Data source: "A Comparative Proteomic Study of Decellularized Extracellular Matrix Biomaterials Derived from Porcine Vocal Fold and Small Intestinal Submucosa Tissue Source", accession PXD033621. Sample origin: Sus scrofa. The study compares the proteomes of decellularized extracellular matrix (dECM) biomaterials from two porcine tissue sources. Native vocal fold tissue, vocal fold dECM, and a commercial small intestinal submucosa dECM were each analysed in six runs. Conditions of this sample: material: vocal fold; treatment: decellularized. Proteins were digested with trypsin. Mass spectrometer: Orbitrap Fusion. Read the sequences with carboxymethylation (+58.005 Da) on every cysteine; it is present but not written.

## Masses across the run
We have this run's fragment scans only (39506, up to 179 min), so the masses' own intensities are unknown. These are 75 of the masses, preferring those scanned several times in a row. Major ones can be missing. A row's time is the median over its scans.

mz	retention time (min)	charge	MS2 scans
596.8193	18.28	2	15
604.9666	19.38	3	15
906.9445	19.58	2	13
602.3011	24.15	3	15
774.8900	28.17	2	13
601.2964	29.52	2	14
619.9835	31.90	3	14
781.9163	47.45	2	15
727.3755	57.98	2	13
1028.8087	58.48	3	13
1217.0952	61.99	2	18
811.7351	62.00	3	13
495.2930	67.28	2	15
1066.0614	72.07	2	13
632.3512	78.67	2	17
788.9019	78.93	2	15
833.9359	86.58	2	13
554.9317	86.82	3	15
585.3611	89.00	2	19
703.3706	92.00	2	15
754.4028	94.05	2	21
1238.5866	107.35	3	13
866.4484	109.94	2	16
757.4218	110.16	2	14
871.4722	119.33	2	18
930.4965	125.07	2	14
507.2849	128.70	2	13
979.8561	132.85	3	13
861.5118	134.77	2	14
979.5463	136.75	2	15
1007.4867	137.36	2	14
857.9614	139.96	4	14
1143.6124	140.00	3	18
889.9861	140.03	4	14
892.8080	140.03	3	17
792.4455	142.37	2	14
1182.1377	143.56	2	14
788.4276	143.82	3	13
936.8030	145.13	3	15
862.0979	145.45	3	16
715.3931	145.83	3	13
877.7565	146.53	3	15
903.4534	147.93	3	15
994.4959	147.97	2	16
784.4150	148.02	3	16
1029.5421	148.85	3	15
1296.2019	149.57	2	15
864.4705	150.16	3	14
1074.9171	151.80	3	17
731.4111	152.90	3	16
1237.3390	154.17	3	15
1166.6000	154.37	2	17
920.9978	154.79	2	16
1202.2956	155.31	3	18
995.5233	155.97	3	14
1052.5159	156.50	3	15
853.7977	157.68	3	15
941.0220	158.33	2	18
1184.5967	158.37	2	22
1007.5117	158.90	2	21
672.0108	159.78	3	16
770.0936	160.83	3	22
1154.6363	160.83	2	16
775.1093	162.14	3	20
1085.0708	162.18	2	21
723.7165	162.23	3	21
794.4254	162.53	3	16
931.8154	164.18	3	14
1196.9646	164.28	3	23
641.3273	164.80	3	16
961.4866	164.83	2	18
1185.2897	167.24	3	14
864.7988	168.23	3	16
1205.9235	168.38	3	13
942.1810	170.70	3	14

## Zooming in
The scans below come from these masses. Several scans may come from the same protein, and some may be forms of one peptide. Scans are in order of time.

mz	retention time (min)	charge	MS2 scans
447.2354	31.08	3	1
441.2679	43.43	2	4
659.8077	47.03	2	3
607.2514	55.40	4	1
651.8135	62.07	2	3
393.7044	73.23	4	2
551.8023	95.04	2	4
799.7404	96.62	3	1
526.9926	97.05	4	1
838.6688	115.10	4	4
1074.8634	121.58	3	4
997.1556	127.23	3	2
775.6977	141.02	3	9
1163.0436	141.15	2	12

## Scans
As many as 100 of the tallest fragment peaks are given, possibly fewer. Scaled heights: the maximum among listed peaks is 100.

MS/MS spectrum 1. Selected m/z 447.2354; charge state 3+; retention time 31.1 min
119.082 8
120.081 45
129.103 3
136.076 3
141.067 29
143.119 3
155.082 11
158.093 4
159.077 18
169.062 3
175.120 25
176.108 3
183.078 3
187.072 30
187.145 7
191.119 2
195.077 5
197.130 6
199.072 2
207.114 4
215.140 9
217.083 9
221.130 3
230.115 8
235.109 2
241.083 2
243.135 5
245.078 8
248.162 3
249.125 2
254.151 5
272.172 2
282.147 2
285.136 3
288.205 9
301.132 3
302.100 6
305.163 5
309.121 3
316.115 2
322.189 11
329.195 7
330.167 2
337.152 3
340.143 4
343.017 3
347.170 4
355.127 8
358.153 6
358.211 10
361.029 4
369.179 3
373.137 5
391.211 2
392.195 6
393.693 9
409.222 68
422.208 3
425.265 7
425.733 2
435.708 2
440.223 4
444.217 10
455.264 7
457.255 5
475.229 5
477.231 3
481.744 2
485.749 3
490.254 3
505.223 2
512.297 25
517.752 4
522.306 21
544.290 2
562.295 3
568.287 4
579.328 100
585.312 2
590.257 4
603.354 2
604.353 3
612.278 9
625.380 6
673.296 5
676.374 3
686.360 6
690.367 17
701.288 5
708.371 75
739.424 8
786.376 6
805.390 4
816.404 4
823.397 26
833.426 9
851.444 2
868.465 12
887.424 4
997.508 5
Peak identities:
- 158.093: y1-NH3
- 175.120: y1
- 230.115: b2
- 288.205: y2
- 425.265: y3
- 425.733: y7-H2O(2+)
- 490.254: y8-H2O(2+)
- 512.297: y4
- 517.752: b9-H2O(2+)
- 625.380: y5
- 739.424: y6
- 851.444: y7-NH3
- 868.465: y7
- 997.508: y8
Call: TQLEENISHLR - 90%
From: MICOS complex subunit (APOO, A0A8D1MC70)

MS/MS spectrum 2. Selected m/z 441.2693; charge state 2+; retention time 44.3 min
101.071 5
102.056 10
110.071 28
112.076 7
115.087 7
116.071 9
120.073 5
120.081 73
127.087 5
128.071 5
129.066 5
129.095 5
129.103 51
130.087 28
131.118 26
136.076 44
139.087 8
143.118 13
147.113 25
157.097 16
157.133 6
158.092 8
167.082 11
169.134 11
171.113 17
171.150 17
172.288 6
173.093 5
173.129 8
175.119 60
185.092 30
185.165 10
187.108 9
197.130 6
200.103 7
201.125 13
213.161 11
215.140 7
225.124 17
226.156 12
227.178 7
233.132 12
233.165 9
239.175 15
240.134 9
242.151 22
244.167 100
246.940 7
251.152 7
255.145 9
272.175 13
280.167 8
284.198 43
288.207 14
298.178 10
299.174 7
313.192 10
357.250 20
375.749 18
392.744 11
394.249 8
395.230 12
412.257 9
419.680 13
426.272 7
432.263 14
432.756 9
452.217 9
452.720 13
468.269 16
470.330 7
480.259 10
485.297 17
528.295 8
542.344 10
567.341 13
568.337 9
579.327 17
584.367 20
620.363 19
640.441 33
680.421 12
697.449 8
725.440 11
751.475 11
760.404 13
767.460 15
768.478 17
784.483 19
Peak identities: nothing assigned
Call: no peptide assigned

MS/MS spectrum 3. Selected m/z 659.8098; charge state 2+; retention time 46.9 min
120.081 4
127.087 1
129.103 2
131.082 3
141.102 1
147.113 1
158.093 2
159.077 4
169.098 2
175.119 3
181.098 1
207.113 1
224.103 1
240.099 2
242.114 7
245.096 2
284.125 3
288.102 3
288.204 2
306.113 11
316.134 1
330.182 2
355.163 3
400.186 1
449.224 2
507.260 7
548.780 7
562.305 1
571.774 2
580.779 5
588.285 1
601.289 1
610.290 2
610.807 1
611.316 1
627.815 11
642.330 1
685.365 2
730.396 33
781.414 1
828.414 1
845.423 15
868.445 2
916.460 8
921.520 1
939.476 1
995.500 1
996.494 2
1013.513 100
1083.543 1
Peak identities:
- 131.082: a2
- 141.102: int. PA-CO
- 158.093: y1-NH3
- 159.077: b2
- 169.098: int. PA
- 175.119: y1
- 242.114: b3-CH4SO
- 245.096: int. M[Oxidation]P
- 284.125: int. PAD
- 288.102: b3-H2O
- 288.204: y2
- 306.113: b3
- 316.134: int. AM[Oxidation]P
- 355.163: int. PADA
- 449.224: y3
- 507.260: y9(2+)
- 548.780: y10-CH4SO(2+)
- 562.305: y4
- 571.774: y10-H2O(2+)
- 580.779: y10(2+)
- 627.815: precursor-CH4SO(2+)
- 642.330: y5-NH3
- 730.396: y6
- 845.423: y7
- 916.460: y8
- 995.500: y9-H2O
- 996.494: y9-NH3
- 1013.513: y9
Call: SAM[Oxidation]PADAPLCLR - 99%
From: Fibromodulin (FMOD, A0A8D1W6S0)

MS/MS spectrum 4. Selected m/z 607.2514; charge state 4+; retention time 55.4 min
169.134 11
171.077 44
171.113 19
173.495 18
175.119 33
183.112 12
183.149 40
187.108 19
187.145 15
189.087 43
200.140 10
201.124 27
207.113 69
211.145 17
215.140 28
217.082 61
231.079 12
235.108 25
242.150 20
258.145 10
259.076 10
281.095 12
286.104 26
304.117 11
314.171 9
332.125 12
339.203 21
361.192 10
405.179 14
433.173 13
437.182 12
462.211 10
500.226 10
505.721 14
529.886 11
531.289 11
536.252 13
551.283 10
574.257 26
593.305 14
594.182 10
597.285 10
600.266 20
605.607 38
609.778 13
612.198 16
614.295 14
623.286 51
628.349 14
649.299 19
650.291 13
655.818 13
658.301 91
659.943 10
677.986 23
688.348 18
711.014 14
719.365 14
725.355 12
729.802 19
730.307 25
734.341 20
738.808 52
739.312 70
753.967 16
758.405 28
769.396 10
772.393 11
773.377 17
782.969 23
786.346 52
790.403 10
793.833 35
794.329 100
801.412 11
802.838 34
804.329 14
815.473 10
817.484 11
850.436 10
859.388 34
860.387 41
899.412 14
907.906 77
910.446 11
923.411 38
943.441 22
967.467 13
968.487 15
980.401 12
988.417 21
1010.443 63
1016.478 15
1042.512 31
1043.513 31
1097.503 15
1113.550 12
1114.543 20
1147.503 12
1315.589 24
Peak identities:
- 175.119: y1
- 183.149: int. PL-CO
- 187.108: int. SV
- 189.087: a2
- 207.113: int. SF-CO
- 211.145: int. PL
- 217.082: b2
- 231.079: int. CP-CO
- 235.108: int. SF
- 242.150: int. LQ
- 259.076: int. CP
- 286.104: b3-H2O
- 304.117: b3
- 339.203: int. PLQ
- 433.173: b4-H2O
- 437.182: y3
- 462.211: y7(2+)
- 505.721: y8(2+)
- 536.252: y4
- 574.257: y9(2+)
- 594.182: b5-H2O
- 605.607: y15(3+)
- 609.778: y10(2+)
- 612.198: b5
- 623.286: y5
- 649.299: y11-H2O(2+)
- 658.301: y11(2+)
- 729.802: y12-H2O(2+)
- 730.307: y12-NH3(2+)
- 738.808: y12(2+)
- 739.312: y12(2+) isotope
- 786.346: y6
- 793.833: y13-H2O(2+)
- 794.329: y13-NH3(2+)
- 802.838: y13(2+)
- 804.329: b7-H2O
- 859.388: y14(2+)
- 907.906: y15(2+)
- 923.411: y7
- 988.417: y16(2+)
- 1010.443: y8
- 1147.503: y9
- 1315.589: y11
Call: TDSFCPLQCPAHSHYSVCTR - 99%
From: Fc gamma binding protein (FCGBP, A0A8D1ZJ65)

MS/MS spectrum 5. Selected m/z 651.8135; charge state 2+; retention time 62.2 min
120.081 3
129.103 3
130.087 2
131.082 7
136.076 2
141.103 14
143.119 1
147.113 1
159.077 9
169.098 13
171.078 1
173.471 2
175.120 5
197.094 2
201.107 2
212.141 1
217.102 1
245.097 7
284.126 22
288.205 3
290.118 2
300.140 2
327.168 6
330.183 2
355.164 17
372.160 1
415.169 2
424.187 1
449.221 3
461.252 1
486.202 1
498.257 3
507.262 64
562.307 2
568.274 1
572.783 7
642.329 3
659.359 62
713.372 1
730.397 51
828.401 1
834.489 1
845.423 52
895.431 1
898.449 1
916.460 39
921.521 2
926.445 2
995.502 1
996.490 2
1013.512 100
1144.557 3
Relative to scan 3, this peptide measures about 15.99 Da lighter. Recurring here: that scan's y2, y3, y4, y6, y7, y8, y9 and y9(2+). Shifted by that mass, divided by the ion's charge: scan 3's b3 to 290.118, y10(2+) to 572.783.
Peak identities:
- 131.082: a2
- 141.103: int. PA-CO
- 159.077: b2
- 169.098: int. PA
- 175.120: y1
- 284.126: int. PAD
- 288.205: y2
- 290.118: b3
- 300.140: int. AMP
- 355.164: int. PADA
- 372.160: int. PLC
- 415.169: int. MPAD
- 449.221: y3
- 498.257: y9-H2O(2+)
- 507.262: y9(2+)
- 562.307: y4
- 572.783: y10(2+)
- 642.329: y5-NH3
- 659.359: y5
- 713.372: y6-NH3
- 730.397: y6
- 828.401: y7-NH3
- 845.423: y7
- 898.449: y8-H2O
- 916.460: y8
- 995.502: y9-H2O
- 996.490: y9-NH3
- 1013.512: y9
- 1144.557: y10
Call: SAMPADAPLCLR - 99%
From: Fibromodulin (FMOD, A0A8D1W6S0)

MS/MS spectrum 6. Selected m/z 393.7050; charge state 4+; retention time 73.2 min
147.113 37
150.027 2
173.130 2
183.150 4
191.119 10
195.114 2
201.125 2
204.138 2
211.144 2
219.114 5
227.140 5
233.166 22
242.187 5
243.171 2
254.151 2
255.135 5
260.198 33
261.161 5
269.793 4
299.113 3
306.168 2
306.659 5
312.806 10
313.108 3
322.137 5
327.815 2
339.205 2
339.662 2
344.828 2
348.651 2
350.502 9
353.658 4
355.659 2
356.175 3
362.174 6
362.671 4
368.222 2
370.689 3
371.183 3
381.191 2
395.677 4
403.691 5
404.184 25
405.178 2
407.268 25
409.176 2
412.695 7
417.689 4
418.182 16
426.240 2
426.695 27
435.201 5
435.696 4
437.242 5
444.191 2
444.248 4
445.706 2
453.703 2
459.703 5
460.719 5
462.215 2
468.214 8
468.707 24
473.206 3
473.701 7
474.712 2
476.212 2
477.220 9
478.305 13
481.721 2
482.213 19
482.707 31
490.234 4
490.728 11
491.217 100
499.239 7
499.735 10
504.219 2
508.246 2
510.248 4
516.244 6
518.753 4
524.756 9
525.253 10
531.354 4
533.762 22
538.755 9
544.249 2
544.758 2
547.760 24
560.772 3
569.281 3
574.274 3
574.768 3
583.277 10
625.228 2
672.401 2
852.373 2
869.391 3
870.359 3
Peak identities:
- 147.113: y1
- 191.119: int. AF-CO
- 204.138: y3(2+)
- 219.114: int. AF
- 233.166: int. FL-CO
- 242.187: y2-H2O
- 243.171: y2-NH3
- 260.198: y2
- 261.161: int. FL
- 407.268: y3
- 478.305: y4
- 482.213: b9-H2O(2+)
- 482.707: b9-NH3(2+)
- 491.217: b9(2+)
- 538.755: b10-H2O(2+)
- 547.760: b10(2+)
- 574.274: b11-H2O(2+)
- 574.768: b11-NH3(2+)
- 583.277: b11(2+)
Call: QLDSADDVHLAFLK - 75%; else anything else - 25%
From: glycogenin glucosyltransferase (GYG2, A0A8D0UJF5), if the peptide is right

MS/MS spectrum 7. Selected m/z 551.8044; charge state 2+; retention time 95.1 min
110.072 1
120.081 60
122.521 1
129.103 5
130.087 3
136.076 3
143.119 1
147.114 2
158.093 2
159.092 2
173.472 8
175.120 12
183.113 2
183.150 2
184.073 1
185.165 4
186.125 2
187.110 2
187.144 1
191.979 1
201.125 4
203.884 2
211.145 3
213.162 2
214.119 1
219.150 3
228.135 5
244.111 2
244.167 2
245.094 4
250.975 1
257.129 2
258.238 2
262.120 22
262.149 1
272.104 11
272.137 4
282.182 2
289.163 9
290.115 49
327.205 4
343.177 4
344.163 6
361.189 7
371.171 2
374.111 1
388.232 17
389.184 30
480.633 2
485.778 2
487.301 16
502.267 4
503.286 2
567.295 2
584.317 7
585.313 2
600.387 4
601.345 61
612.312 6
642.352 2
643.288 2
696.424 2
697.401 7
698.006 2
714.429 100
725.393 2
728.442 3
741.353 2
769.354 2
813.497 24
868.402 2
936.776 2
Peak identities:
- 158.093: y1-NH3
- 175.120: y1
- 185.165: int. LV-CO
- 186.125: int. VN-CO
- 213.162: int. LV
- 214.119: int. VN
- 272.137: y3-NH3
- 289.163: y3
- 327.205: int. LVN
- 361.189: a3
- 388.232: y4
- 389.184: b3
- 502.267: b4
- 584.317: b5-NH3
- 601.345: b5
- 697.401: y7-NH3
- 714.429: y7
Call: KEMLVNVGGR - 99%
From: Potassium voltage-gated channel modifier subfamily G member 4 (A0A8D0XXU4)

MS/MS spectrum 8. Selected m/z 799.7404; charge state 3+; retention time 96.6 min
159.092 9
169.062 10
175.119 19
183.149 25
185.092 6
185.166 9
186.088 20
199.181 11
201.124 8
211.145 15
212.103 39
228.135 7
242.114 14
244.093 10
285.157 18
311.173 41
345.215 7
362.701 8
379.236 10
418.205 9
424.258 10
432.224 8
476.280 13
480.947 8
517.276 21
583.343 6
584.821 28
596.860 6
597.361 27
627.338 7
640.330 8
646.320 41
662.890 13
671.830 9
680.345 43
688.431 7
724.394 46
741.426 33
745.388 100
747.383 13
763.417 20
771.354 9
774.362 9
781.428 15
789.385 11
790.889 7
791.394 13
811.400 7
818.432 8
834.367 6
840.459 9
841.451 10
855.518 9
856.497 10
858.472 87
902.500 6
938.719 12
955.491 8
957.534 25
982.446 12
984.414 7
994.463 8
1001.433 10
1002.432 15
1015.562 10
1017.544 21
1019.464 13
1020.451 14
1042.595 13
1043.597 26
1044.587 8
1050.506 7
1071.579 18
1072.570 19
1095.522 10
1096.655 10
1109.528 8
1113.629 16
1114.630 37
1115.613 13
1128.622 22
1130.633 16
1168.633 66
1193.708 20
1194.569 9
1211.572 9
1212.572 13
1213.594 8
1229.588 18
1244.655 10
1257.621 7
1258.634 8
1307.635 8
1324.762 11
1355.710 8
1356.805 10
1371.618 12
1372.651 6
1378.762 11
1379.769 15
Peak identities:
- 169.062: b2-NH3
- 175.119: y1
- 186.088: b2
- 285.157: b3
- 311.173: int. PNV
- 418.205: y3
- 424.258: int. LPNV
- 432.224: b4
- 517.276: y4
- 584.821: y10(2+)
- 646.320: y5
- 745.388: y6
- 771.354: b7-H2O
- 840.459: y7-H2O
- 841.451: y7-NH3
- 858.472: y7
- 957.534: y8
- 1001.433: b9-H2O
- 1002.432: b9-NH3
- 1071.579: y9
- 1168.633: y10
- 1211.572: b11-H2O
- 1212.572: b11-NH3
- 1229.588: b11
- 1378.762: y12
- 1379.769: y12 isotope
Call: GQVFDQNETPLPNVIVEVQDR - 99%
From: Carboxypeptidase M (CPM, A0A287AW11)

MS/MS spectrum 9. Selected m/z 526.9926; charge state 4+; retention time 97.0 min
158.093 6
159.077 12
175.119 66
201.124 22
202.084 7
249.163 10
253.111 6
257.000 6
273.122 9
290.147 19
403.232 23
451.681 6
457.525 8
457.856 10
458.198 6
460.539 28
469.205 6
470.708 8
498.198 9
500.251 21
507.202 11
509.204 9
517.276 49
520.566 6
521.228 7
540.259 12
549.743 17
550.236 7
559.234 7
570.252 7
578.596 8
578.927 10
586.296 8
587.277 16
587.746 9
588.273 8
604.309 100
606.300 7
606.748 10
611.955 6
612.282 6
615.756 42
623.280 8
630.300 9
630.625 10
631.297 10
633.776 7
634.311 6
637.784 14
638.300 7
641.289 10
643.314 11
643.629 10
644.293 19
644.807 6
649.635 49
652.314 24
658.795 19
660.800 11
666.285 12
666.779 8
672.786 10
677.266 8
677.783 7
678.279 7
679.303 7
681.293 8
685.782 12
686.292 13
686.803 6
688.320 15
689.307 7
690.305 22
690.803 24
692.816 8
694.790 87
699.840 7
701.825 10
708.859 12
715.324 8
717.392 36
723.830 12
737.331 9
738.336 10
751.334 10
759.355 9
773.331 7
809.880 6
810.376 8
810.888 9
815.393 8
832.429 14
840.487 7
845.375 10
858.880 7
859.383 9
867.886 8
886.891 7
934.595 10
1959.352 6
Peak identities:
- 158.093: y1-NH3
- 159.077: b2
- 175.119: y1
- 273.122: b4
- 290.147: y2
- 403.232: y3
- 469.205: b6-H2O
- 500.251: y4-NH3
- 517.276: y4
- 570.252: b7-H2O
- 586.296: y5-H2O
- 587.277: y5-NH3
- 588.273: b7
- 604.309: y5
- 637.784: y11(2+)
- 641.289: b8-H2O
- 679.303: y12-H2O(2+)
- 688.320: y12(2+)
- 715.324: y13-NH3(2+)
- 717.392: y6
- 723.830: y13(2+)
- 759.355: y14(2+)
- 809.880: y15(2+)
- 810.376: y15(2+) isotope
- 858.880: y16-NH3(2+)
- 859.383: y16-NH3(2+) isotope
Call: GTGGVDTAATGSIFDISNLDR with a calcium ion in place of two protons (+37.947 Da) (unlocalised) - 90%
From: Creatine kinase U-type, mitochondrial (CKMT1, Q29577)

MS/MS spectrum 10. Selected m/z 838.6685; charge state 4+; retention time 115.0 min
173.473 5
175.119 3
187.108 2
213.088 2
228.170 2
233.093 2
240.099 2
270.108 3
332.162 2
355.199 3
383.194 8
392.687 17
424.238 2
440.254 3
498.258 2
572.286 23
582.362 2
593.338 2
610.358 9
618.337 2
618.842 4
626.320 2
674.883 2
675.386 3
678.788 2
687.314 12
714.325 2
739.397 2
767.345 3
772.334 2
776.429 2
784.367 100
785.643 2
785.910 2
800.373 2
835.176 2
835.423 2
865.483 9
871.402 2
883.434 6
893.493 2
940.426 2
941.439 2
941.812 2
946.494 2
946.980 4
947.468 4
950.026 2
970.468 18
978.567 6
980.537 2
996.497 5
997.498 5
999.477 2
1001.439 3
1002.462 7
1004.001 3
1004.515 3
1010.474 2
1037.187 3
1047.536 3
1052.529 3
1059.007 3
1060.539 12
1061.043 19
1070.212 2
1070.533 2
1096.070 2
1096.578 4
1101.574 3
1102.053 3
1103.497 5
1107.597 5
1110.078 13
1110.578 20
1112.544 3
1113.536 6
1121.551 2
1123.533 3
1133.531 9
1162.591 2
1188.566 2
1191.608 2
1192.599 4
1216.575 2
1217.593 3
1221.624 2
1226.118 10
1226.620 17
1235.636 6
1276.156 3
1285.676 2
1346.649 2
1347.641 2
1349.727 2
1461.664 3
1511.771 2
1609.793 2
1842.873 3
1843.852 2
Peak identities:
- 175.119: y1
- 187.108: int. SV
- 213.088: int. PD
- 228.170: b2
- 270.108: int. PDG
- 355.199: int. GLPS
- 383.194: int. PDGL
- 392.687: y6(2+)
- 424.238: b9-H2O(2+)
- 440.254: b4
- 498.258: int. PSALE
- 572.286: y4
- 582.362: a6
- 593.338: b6-NH3
- 610.358: b6
- 618.337: b12(2+)
- 626.320: int. PSALEQ
- 674.883: b13(2+)
- 675.386: b13(2+) isotope
- 687.314: y5
- 767.345: y6-NH3
- 776.429: b8-H2O
- 784.367: y6
- 865.483: b9
- 883.434: y7
- 970.468: y8
- 978.567: b10
- 1002.462: y16(2+)
- 1059.007: y17(2+)
- 1060.539: b19(2+)
- 1061.043: b19(2+) isotope
- 1110.078: b20(2+)
- 1110.578: b20(2+) isotope
- 1133.531: y9
- 1191.608: b21(2+)
- 1226.118: b22-H2O(2+)
- 1226.620: b22-NH3(2+)
- 1276.156: b23-NH3(2+)
- 1346.649: y11
- 1461.664: y12
Call: KVPDGLPSALEQLYLEHN[Deamidated]NVYSVPDSYFR - 55%; else KVPDGLPSALEQLYLEHNN[Deamidated]VYSVPDSYFR - 40%
The peaks do not settle the modification site.
From: Fibromodulin (FMOD, A0A8D1W6S0)

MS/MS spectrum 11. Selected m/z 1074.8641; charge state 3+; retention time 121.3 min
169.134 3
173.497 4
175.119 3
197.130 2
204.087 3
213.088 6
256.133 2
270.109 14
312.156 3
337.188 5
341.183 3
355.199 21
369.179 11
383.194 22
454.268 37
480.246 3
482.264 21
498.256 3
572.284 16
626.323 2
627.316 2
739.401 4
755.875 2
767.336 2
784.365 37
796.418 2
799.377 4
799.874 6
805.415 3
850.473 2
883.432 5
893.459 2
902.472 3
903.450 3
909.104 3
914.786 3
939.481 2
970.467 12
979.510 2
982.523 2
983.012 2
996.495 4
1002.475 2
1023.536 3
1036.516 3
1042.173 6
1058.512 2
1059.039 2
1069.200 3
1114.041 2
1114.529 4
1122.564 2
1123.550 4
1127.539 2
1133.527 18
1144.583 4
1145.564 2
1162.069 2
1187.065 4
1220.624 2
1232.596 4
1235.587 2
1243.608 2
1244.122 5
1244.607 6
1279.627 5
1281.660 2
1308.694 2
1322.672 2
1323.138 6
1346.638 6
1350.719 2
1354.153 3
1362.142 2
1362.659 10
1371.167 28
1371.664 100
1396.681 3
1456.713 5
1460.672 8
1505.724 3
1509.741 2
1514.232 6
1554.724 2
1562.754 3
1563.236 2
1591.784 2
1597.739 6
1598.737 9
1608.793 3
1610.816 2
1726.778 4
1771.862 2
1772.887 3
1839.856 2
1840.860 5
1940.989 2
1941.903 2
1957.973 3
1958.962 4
Peak identities:
- 169.134: a2
- 175.119: y1
- 197.130: b2
- 270.109: int. PDG
- 312.156: b3
- 341.183: a4
- 355.199: int. GLPS
- 369.179: b4
- 383.194: int. PDGL
- 454.268: a5
- 480.246: int. PDGLP
- 482.264: b5
- 498.256: int. PSALE
- 572.284: y4
- 767.336: y6-NH3
- 784.365: y6
- 799.377: y13(2+)
- 799.874: y13(2+) isotope
- 850.473: b9
- 883.432: y7
- 970.467: y8
- 979.510: b10
- 1036.516: b19-H2O(2+)
- 1058.512: y17(2+)
- 1069.200: precursor-NH3(3+)
- 1114.041: y18-NH3(2+)
- 1133.527: y9
- 1162.069: b21-NH3(2+)
- 1187.065: y19(2+)
- 1232.596: y10
- 1243.608: y20(2+)
- 1346.638: y11
- 1362.659: y23-NH3(2+)
- 1371.167: y23(2+)
- 1460.672: y12
- 1597.739: y13
- 1598.737: y13 isotope
- 1726.778: y14
- 1839.856: y15
- 1840.860: y15 isotope
Call: VPDGLPSALEQLYLEHNNVYSVPDSYFR - 99%
From: Fibromodulin (FMOD, A0A8D1W6S0)

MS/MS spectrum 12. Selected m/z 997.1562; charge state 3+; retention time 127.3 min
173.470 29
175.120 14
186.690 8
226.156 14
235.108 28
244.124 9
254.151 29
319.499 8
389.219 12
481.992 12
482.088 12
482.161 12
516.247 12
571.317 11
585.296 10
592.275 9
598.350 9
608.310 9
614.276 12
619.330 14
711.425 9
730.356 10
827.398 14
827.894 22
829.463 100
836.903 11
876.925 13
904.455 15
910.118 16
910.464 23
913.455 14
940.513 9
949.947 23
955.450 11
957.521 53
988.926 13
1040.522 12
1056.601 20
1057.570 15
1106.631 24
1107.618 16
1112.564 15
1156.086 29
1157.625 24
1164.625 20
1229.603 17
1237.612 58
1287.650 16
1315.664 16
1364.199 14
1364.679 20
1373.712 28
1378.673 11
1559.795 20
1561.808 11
Peak identities:
- 175.120: y1
- 235.108: a2
- 254.151: int. PGV
- 516.247: b5
- 619.330: y5
- 829.463: y7
- 904.455: y15-NH3(2+)
- 957.521: y8
- 1056.601: y9
- 1112.564: y19(2+)
- 1156.086: y20(2+)
- 1157.625: y10
- 1237.612: y21(2+)
- 1315.664: y23(2+)
- 1364.199: y24(2+)
- 1373.712: y12
- 1559.795: y13
Call: DFPGVYSTINAHQWSETVQPIMEALR - 99%
From: COP9 signalosome complex subunit 8 (A0A8D1RF58)

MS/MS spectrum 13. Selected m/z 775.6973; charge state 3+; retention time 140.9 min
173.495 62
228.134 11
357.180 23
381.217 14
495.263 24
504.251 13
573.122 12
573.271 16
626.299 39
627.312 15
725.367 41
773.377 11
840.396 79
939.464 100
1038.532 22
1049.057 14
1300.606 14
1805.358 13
Peak identities:
- 228.134: b2
- 357.180: b3
- 381.217: y3
- 495.263: y4
- 504.251: b4
- 573.271: b5-H2O
- 626.299: y5
- 725.367: y6
- 773.377: b7-H2O
- 840.396: y7
- 939.464: y8
- 1038.532: y9
- 1300.606: y11
Call: INEFSISSFCTVVDVMNFSK - 99%
From: Fibromodulin (FMOD, A0A8D1W6S0)

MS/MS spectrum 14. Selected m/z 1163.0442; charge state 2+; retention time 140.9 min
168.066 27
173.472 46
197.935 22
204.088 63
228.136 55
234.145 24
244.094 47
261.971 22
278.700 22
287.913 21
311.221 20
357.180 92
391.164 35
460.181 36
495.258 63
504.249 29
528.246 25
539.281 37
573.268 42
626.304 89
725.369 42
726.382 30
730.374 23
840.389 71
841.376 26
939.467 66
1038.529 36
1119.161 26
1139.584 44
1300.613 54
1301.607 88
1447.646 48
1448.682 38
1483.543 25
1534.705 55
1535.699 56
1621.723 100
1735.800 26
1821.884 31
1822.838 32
The same neutral mass as scan 13, in a different charge state and at about the same time. Shared peaks include scan 13's b4, y4, y5, y6, y7, y8, y9 and y11.
Peak identities:
- 228.136: b2
- 234.145: y2
- 244.094: int. NE
- 357.180: b3
- 391.164: int. NEF
- 495.258: y4
- 504.249: b4
- 573.268: b5-H2O
- 626.304: y5
- 725.369: y6
- 840.389: y7
- 939.467: y8
- 1038.529: y9
- 1139.584: y10
- 1300.613: y11
- 1447.646: y12
- 1534.705: y13
- 1535.699: y13 isotope
- 1621.723: y14
- 1821.884: y16
Call: INEFSISSFCTVVDVMNFSK - 99%
From: Fibromodulin (FMOD, A0A8D1W6S0)

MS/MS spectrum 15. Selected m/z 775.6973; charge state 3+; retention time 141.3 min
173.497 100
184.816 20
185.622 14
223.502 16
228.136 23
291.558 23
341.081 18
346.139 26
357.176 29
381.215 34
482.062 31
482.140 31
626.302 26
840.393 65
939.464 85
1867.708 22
Same precursor as scan 13 and at about the same time. Shared peaks include scan 13's b2, b3, y3, y5, y7 and y8.
Peak identities:
- 228.136: b2
- 357.176: b3
- 381.215: y3
- 626.302: y5
- 840.393: y7
- 939.464: y8
Call: INEFSISSFCTVVDVMNFSK - 90%
From: Fibromodulin (FMOD, A0A8D1W6S0)

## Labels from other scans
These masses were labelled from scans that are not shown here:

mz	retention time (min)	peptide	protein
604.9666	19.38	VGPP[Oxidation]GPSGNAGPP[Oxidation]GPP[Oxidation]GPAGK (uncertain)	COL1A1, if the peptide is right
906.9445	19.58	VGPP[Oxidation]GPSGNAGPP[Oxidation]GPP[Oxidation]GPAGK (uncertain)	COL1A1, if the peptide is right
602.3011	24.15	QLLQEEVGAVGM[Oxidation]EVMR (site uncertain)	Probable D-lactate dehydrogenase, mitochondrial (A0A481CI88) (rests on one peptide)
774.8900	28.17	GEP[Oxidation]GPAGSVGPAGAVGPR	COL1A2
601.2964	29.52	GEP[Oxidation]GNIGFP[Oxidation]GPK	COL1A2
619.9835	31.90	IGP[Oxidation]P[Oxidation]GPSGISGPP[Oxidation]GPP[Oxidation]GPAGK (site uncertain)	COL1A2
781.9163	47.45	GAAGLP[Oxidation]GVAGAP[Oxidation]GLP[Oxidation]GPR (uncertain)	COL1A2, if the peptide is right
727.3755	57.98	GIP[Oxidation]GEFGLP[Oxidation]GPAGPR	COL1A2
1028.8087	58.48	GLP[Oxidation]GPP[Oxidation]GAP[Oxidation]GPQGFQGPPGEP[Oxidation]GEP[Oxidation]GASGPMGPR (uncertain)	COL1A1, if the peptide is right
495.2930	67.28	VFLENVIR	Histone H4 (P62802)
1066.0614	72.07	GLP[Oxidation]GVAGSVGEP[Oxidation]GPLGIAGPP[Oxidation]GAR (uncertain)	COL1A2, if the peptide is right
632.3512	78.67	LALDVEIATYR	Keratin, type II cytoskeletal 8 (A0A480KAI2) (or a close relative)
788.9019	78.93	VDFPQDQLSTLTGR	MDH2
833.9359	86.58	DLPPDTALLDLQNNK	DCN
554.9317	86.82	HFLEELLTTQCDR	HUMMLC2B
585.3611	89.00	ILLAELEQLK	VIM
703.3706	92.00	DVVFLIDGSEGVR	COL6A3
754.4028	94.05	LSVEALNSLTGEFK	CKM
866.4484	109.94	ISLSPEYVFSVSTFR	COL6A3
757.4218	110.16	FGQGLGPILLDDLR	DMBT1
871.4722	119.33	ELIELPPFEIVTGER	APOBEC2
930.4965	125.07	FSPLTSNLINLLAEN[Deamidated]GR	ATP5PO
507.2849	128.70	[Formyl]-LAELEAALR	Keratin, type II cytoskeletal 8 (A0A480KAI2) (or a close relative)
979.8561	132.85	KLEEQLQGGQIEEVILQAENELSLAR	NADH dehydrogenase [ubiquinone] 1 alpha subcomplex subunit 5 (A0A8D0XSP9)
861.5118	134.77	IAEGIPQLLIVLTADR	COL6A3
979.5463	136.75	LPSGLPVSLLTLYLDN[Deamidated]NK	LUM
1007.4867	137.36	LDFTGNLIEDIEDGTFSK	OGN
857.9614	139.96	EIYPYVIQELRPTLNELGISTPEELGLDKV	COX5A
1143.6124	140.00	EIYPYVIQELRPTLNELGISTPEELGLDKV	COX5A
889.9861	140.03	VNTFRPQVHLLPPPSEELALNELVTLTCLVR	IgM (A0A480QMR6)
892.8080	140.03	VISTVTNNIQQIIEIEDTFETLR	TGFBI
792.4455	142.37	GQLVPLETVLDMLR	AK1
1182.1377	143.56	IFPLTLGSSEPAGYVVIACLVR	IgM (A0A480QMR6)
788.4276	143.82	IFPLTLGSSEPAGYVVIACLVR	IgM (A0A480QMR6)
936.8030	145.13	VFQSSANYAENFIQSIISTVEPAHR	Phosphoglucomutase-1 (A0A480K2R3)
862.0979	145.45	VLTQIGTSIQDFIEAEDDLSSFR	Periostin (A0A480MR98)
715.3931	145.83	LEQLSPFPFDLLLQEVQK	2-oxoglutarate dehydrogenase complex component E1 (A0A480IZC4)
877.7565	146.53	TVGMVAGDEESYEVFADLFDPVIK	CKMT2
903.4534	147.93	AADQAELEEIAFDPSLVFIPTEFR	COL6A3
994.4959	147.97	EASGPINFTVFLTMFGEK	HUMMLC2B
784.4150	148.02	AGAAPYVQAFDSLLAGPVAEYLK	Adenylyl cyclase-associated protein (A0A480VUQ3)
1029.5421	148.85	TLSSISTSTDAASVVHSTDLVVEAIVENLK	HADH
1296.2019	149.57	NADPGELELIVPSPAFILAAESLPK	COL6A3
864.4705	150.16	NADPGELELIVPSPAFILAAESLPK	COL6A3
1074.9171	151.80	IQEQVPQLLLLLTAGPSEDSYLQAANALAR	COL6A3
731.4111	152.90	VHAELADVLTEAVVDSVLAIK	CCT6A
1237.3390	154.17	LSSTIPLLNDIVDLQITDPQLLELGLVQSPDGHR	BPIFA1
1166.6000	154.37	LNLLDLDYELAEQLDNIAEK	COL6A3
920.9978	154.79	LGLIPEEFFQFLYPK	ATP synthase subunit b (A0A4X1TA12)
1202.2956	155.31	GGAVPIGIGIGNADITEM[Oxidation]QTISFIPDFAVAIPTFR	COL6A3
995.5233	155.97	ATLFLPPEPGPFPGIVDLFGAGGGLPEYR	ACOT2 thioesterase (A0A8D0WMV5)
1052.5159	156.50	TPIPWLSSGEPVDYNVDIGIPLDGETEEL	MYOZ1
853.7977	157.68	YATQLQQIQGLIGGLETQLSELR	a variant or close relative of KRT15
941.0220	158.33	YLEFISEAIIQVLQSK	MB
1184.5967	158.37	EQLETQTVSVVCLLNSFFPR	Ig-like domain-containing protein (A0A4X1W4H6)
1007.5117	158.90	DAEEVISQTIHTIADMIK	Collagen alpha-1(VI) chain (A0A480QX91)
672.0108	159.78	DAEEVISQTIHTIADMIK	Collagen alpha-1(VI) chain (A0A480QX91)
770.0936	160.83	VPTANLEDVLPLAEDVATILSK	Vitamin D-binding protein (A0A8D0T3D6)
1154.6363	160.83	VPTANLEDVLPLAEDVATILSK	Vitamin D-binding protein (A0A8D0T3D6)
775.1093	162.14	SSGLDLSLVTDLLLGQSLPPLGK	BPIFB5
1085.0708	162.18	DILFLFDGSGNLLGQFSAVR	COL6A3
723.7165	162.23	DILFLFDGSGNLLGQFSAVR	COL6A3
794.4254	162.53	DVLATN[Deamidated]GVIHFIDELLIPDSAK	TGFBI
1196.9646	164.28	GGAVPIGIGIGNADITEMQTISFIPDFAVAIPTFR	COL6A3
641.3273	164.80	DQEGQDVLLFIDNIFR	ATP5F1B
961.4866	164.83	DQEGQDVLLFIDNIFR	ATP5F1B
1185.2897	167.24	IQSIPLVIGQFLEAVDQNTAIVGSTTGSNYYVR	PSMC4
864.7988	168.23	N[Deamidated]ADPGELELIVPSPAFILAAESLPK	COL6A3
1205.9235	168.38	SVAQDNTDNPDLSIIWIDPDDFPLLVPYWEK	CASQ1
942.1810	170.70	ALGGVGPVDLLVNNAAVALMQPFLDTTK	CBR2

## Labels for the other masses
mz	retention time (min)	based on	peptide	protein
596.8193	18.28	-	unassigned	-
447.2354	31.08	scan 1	TQLEENISHLR	APOO
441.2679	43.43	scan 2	unassigned	-
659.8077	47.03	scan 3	SAM[Oxidation]PADAPLCLR	FMOD
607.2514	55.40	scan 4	TDSFCPLQCPAHSHYSVCTR	FCGBP
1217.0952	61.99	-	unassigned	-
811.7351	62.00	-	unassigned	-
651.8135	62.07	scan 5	SAMPADAPLCLR	FMOD
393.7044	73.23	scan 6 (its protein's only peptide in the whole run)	QLDSADDVHLAFLK (uncertain)	GYG2, if the peptide is right (rests on one peptide)
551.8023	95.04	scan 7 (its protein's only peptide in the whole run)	KEMLVNVGGR	Potassium voltage-gated channel modifier subfamily G member 4 (A0A8D0XXU4) (rests on one peptide)
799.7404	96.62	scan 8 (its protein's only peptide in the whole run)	GQVFDQNETPLPNVIVEVQDR	CPM (rests on one peptide)
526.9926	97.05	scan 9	GTGGVDTAATGSIFDISNLDR, carrying a calcium ion in place of two protons (+37.947 Da) at an undetermined site	CKMT1
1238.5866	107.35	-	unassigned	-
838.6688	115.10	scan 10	KVPDGLPSALEQLYLEHN[Deamidated]NVYSVPDSYFR (site uncertain)	FMOD
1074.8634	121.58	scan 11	VPDGLPSALEQLYLEHNNVYSVPDSYFR	FMOD
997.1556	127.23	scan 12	DFPGVYSTINAHQWSETVQPIMEALR	COP9 signalosome complex subunit 8 (A0A8D1RF58)
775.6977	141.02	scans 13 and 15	INEFSISSFCTVVDVMNFSK	FMOD
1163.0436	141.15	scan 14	INEFSISSFCTVVDVMNFSK	FMOD
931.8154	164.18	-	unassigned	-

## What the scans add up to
- Scans 3, 5, 10, 11, 13, 14 and 15: 4 peptides of Fibromodulin (FMOD, A0A8D1W6S0). These scans cover residues 237-265, 325-344 and 358-369 of its 376 residues.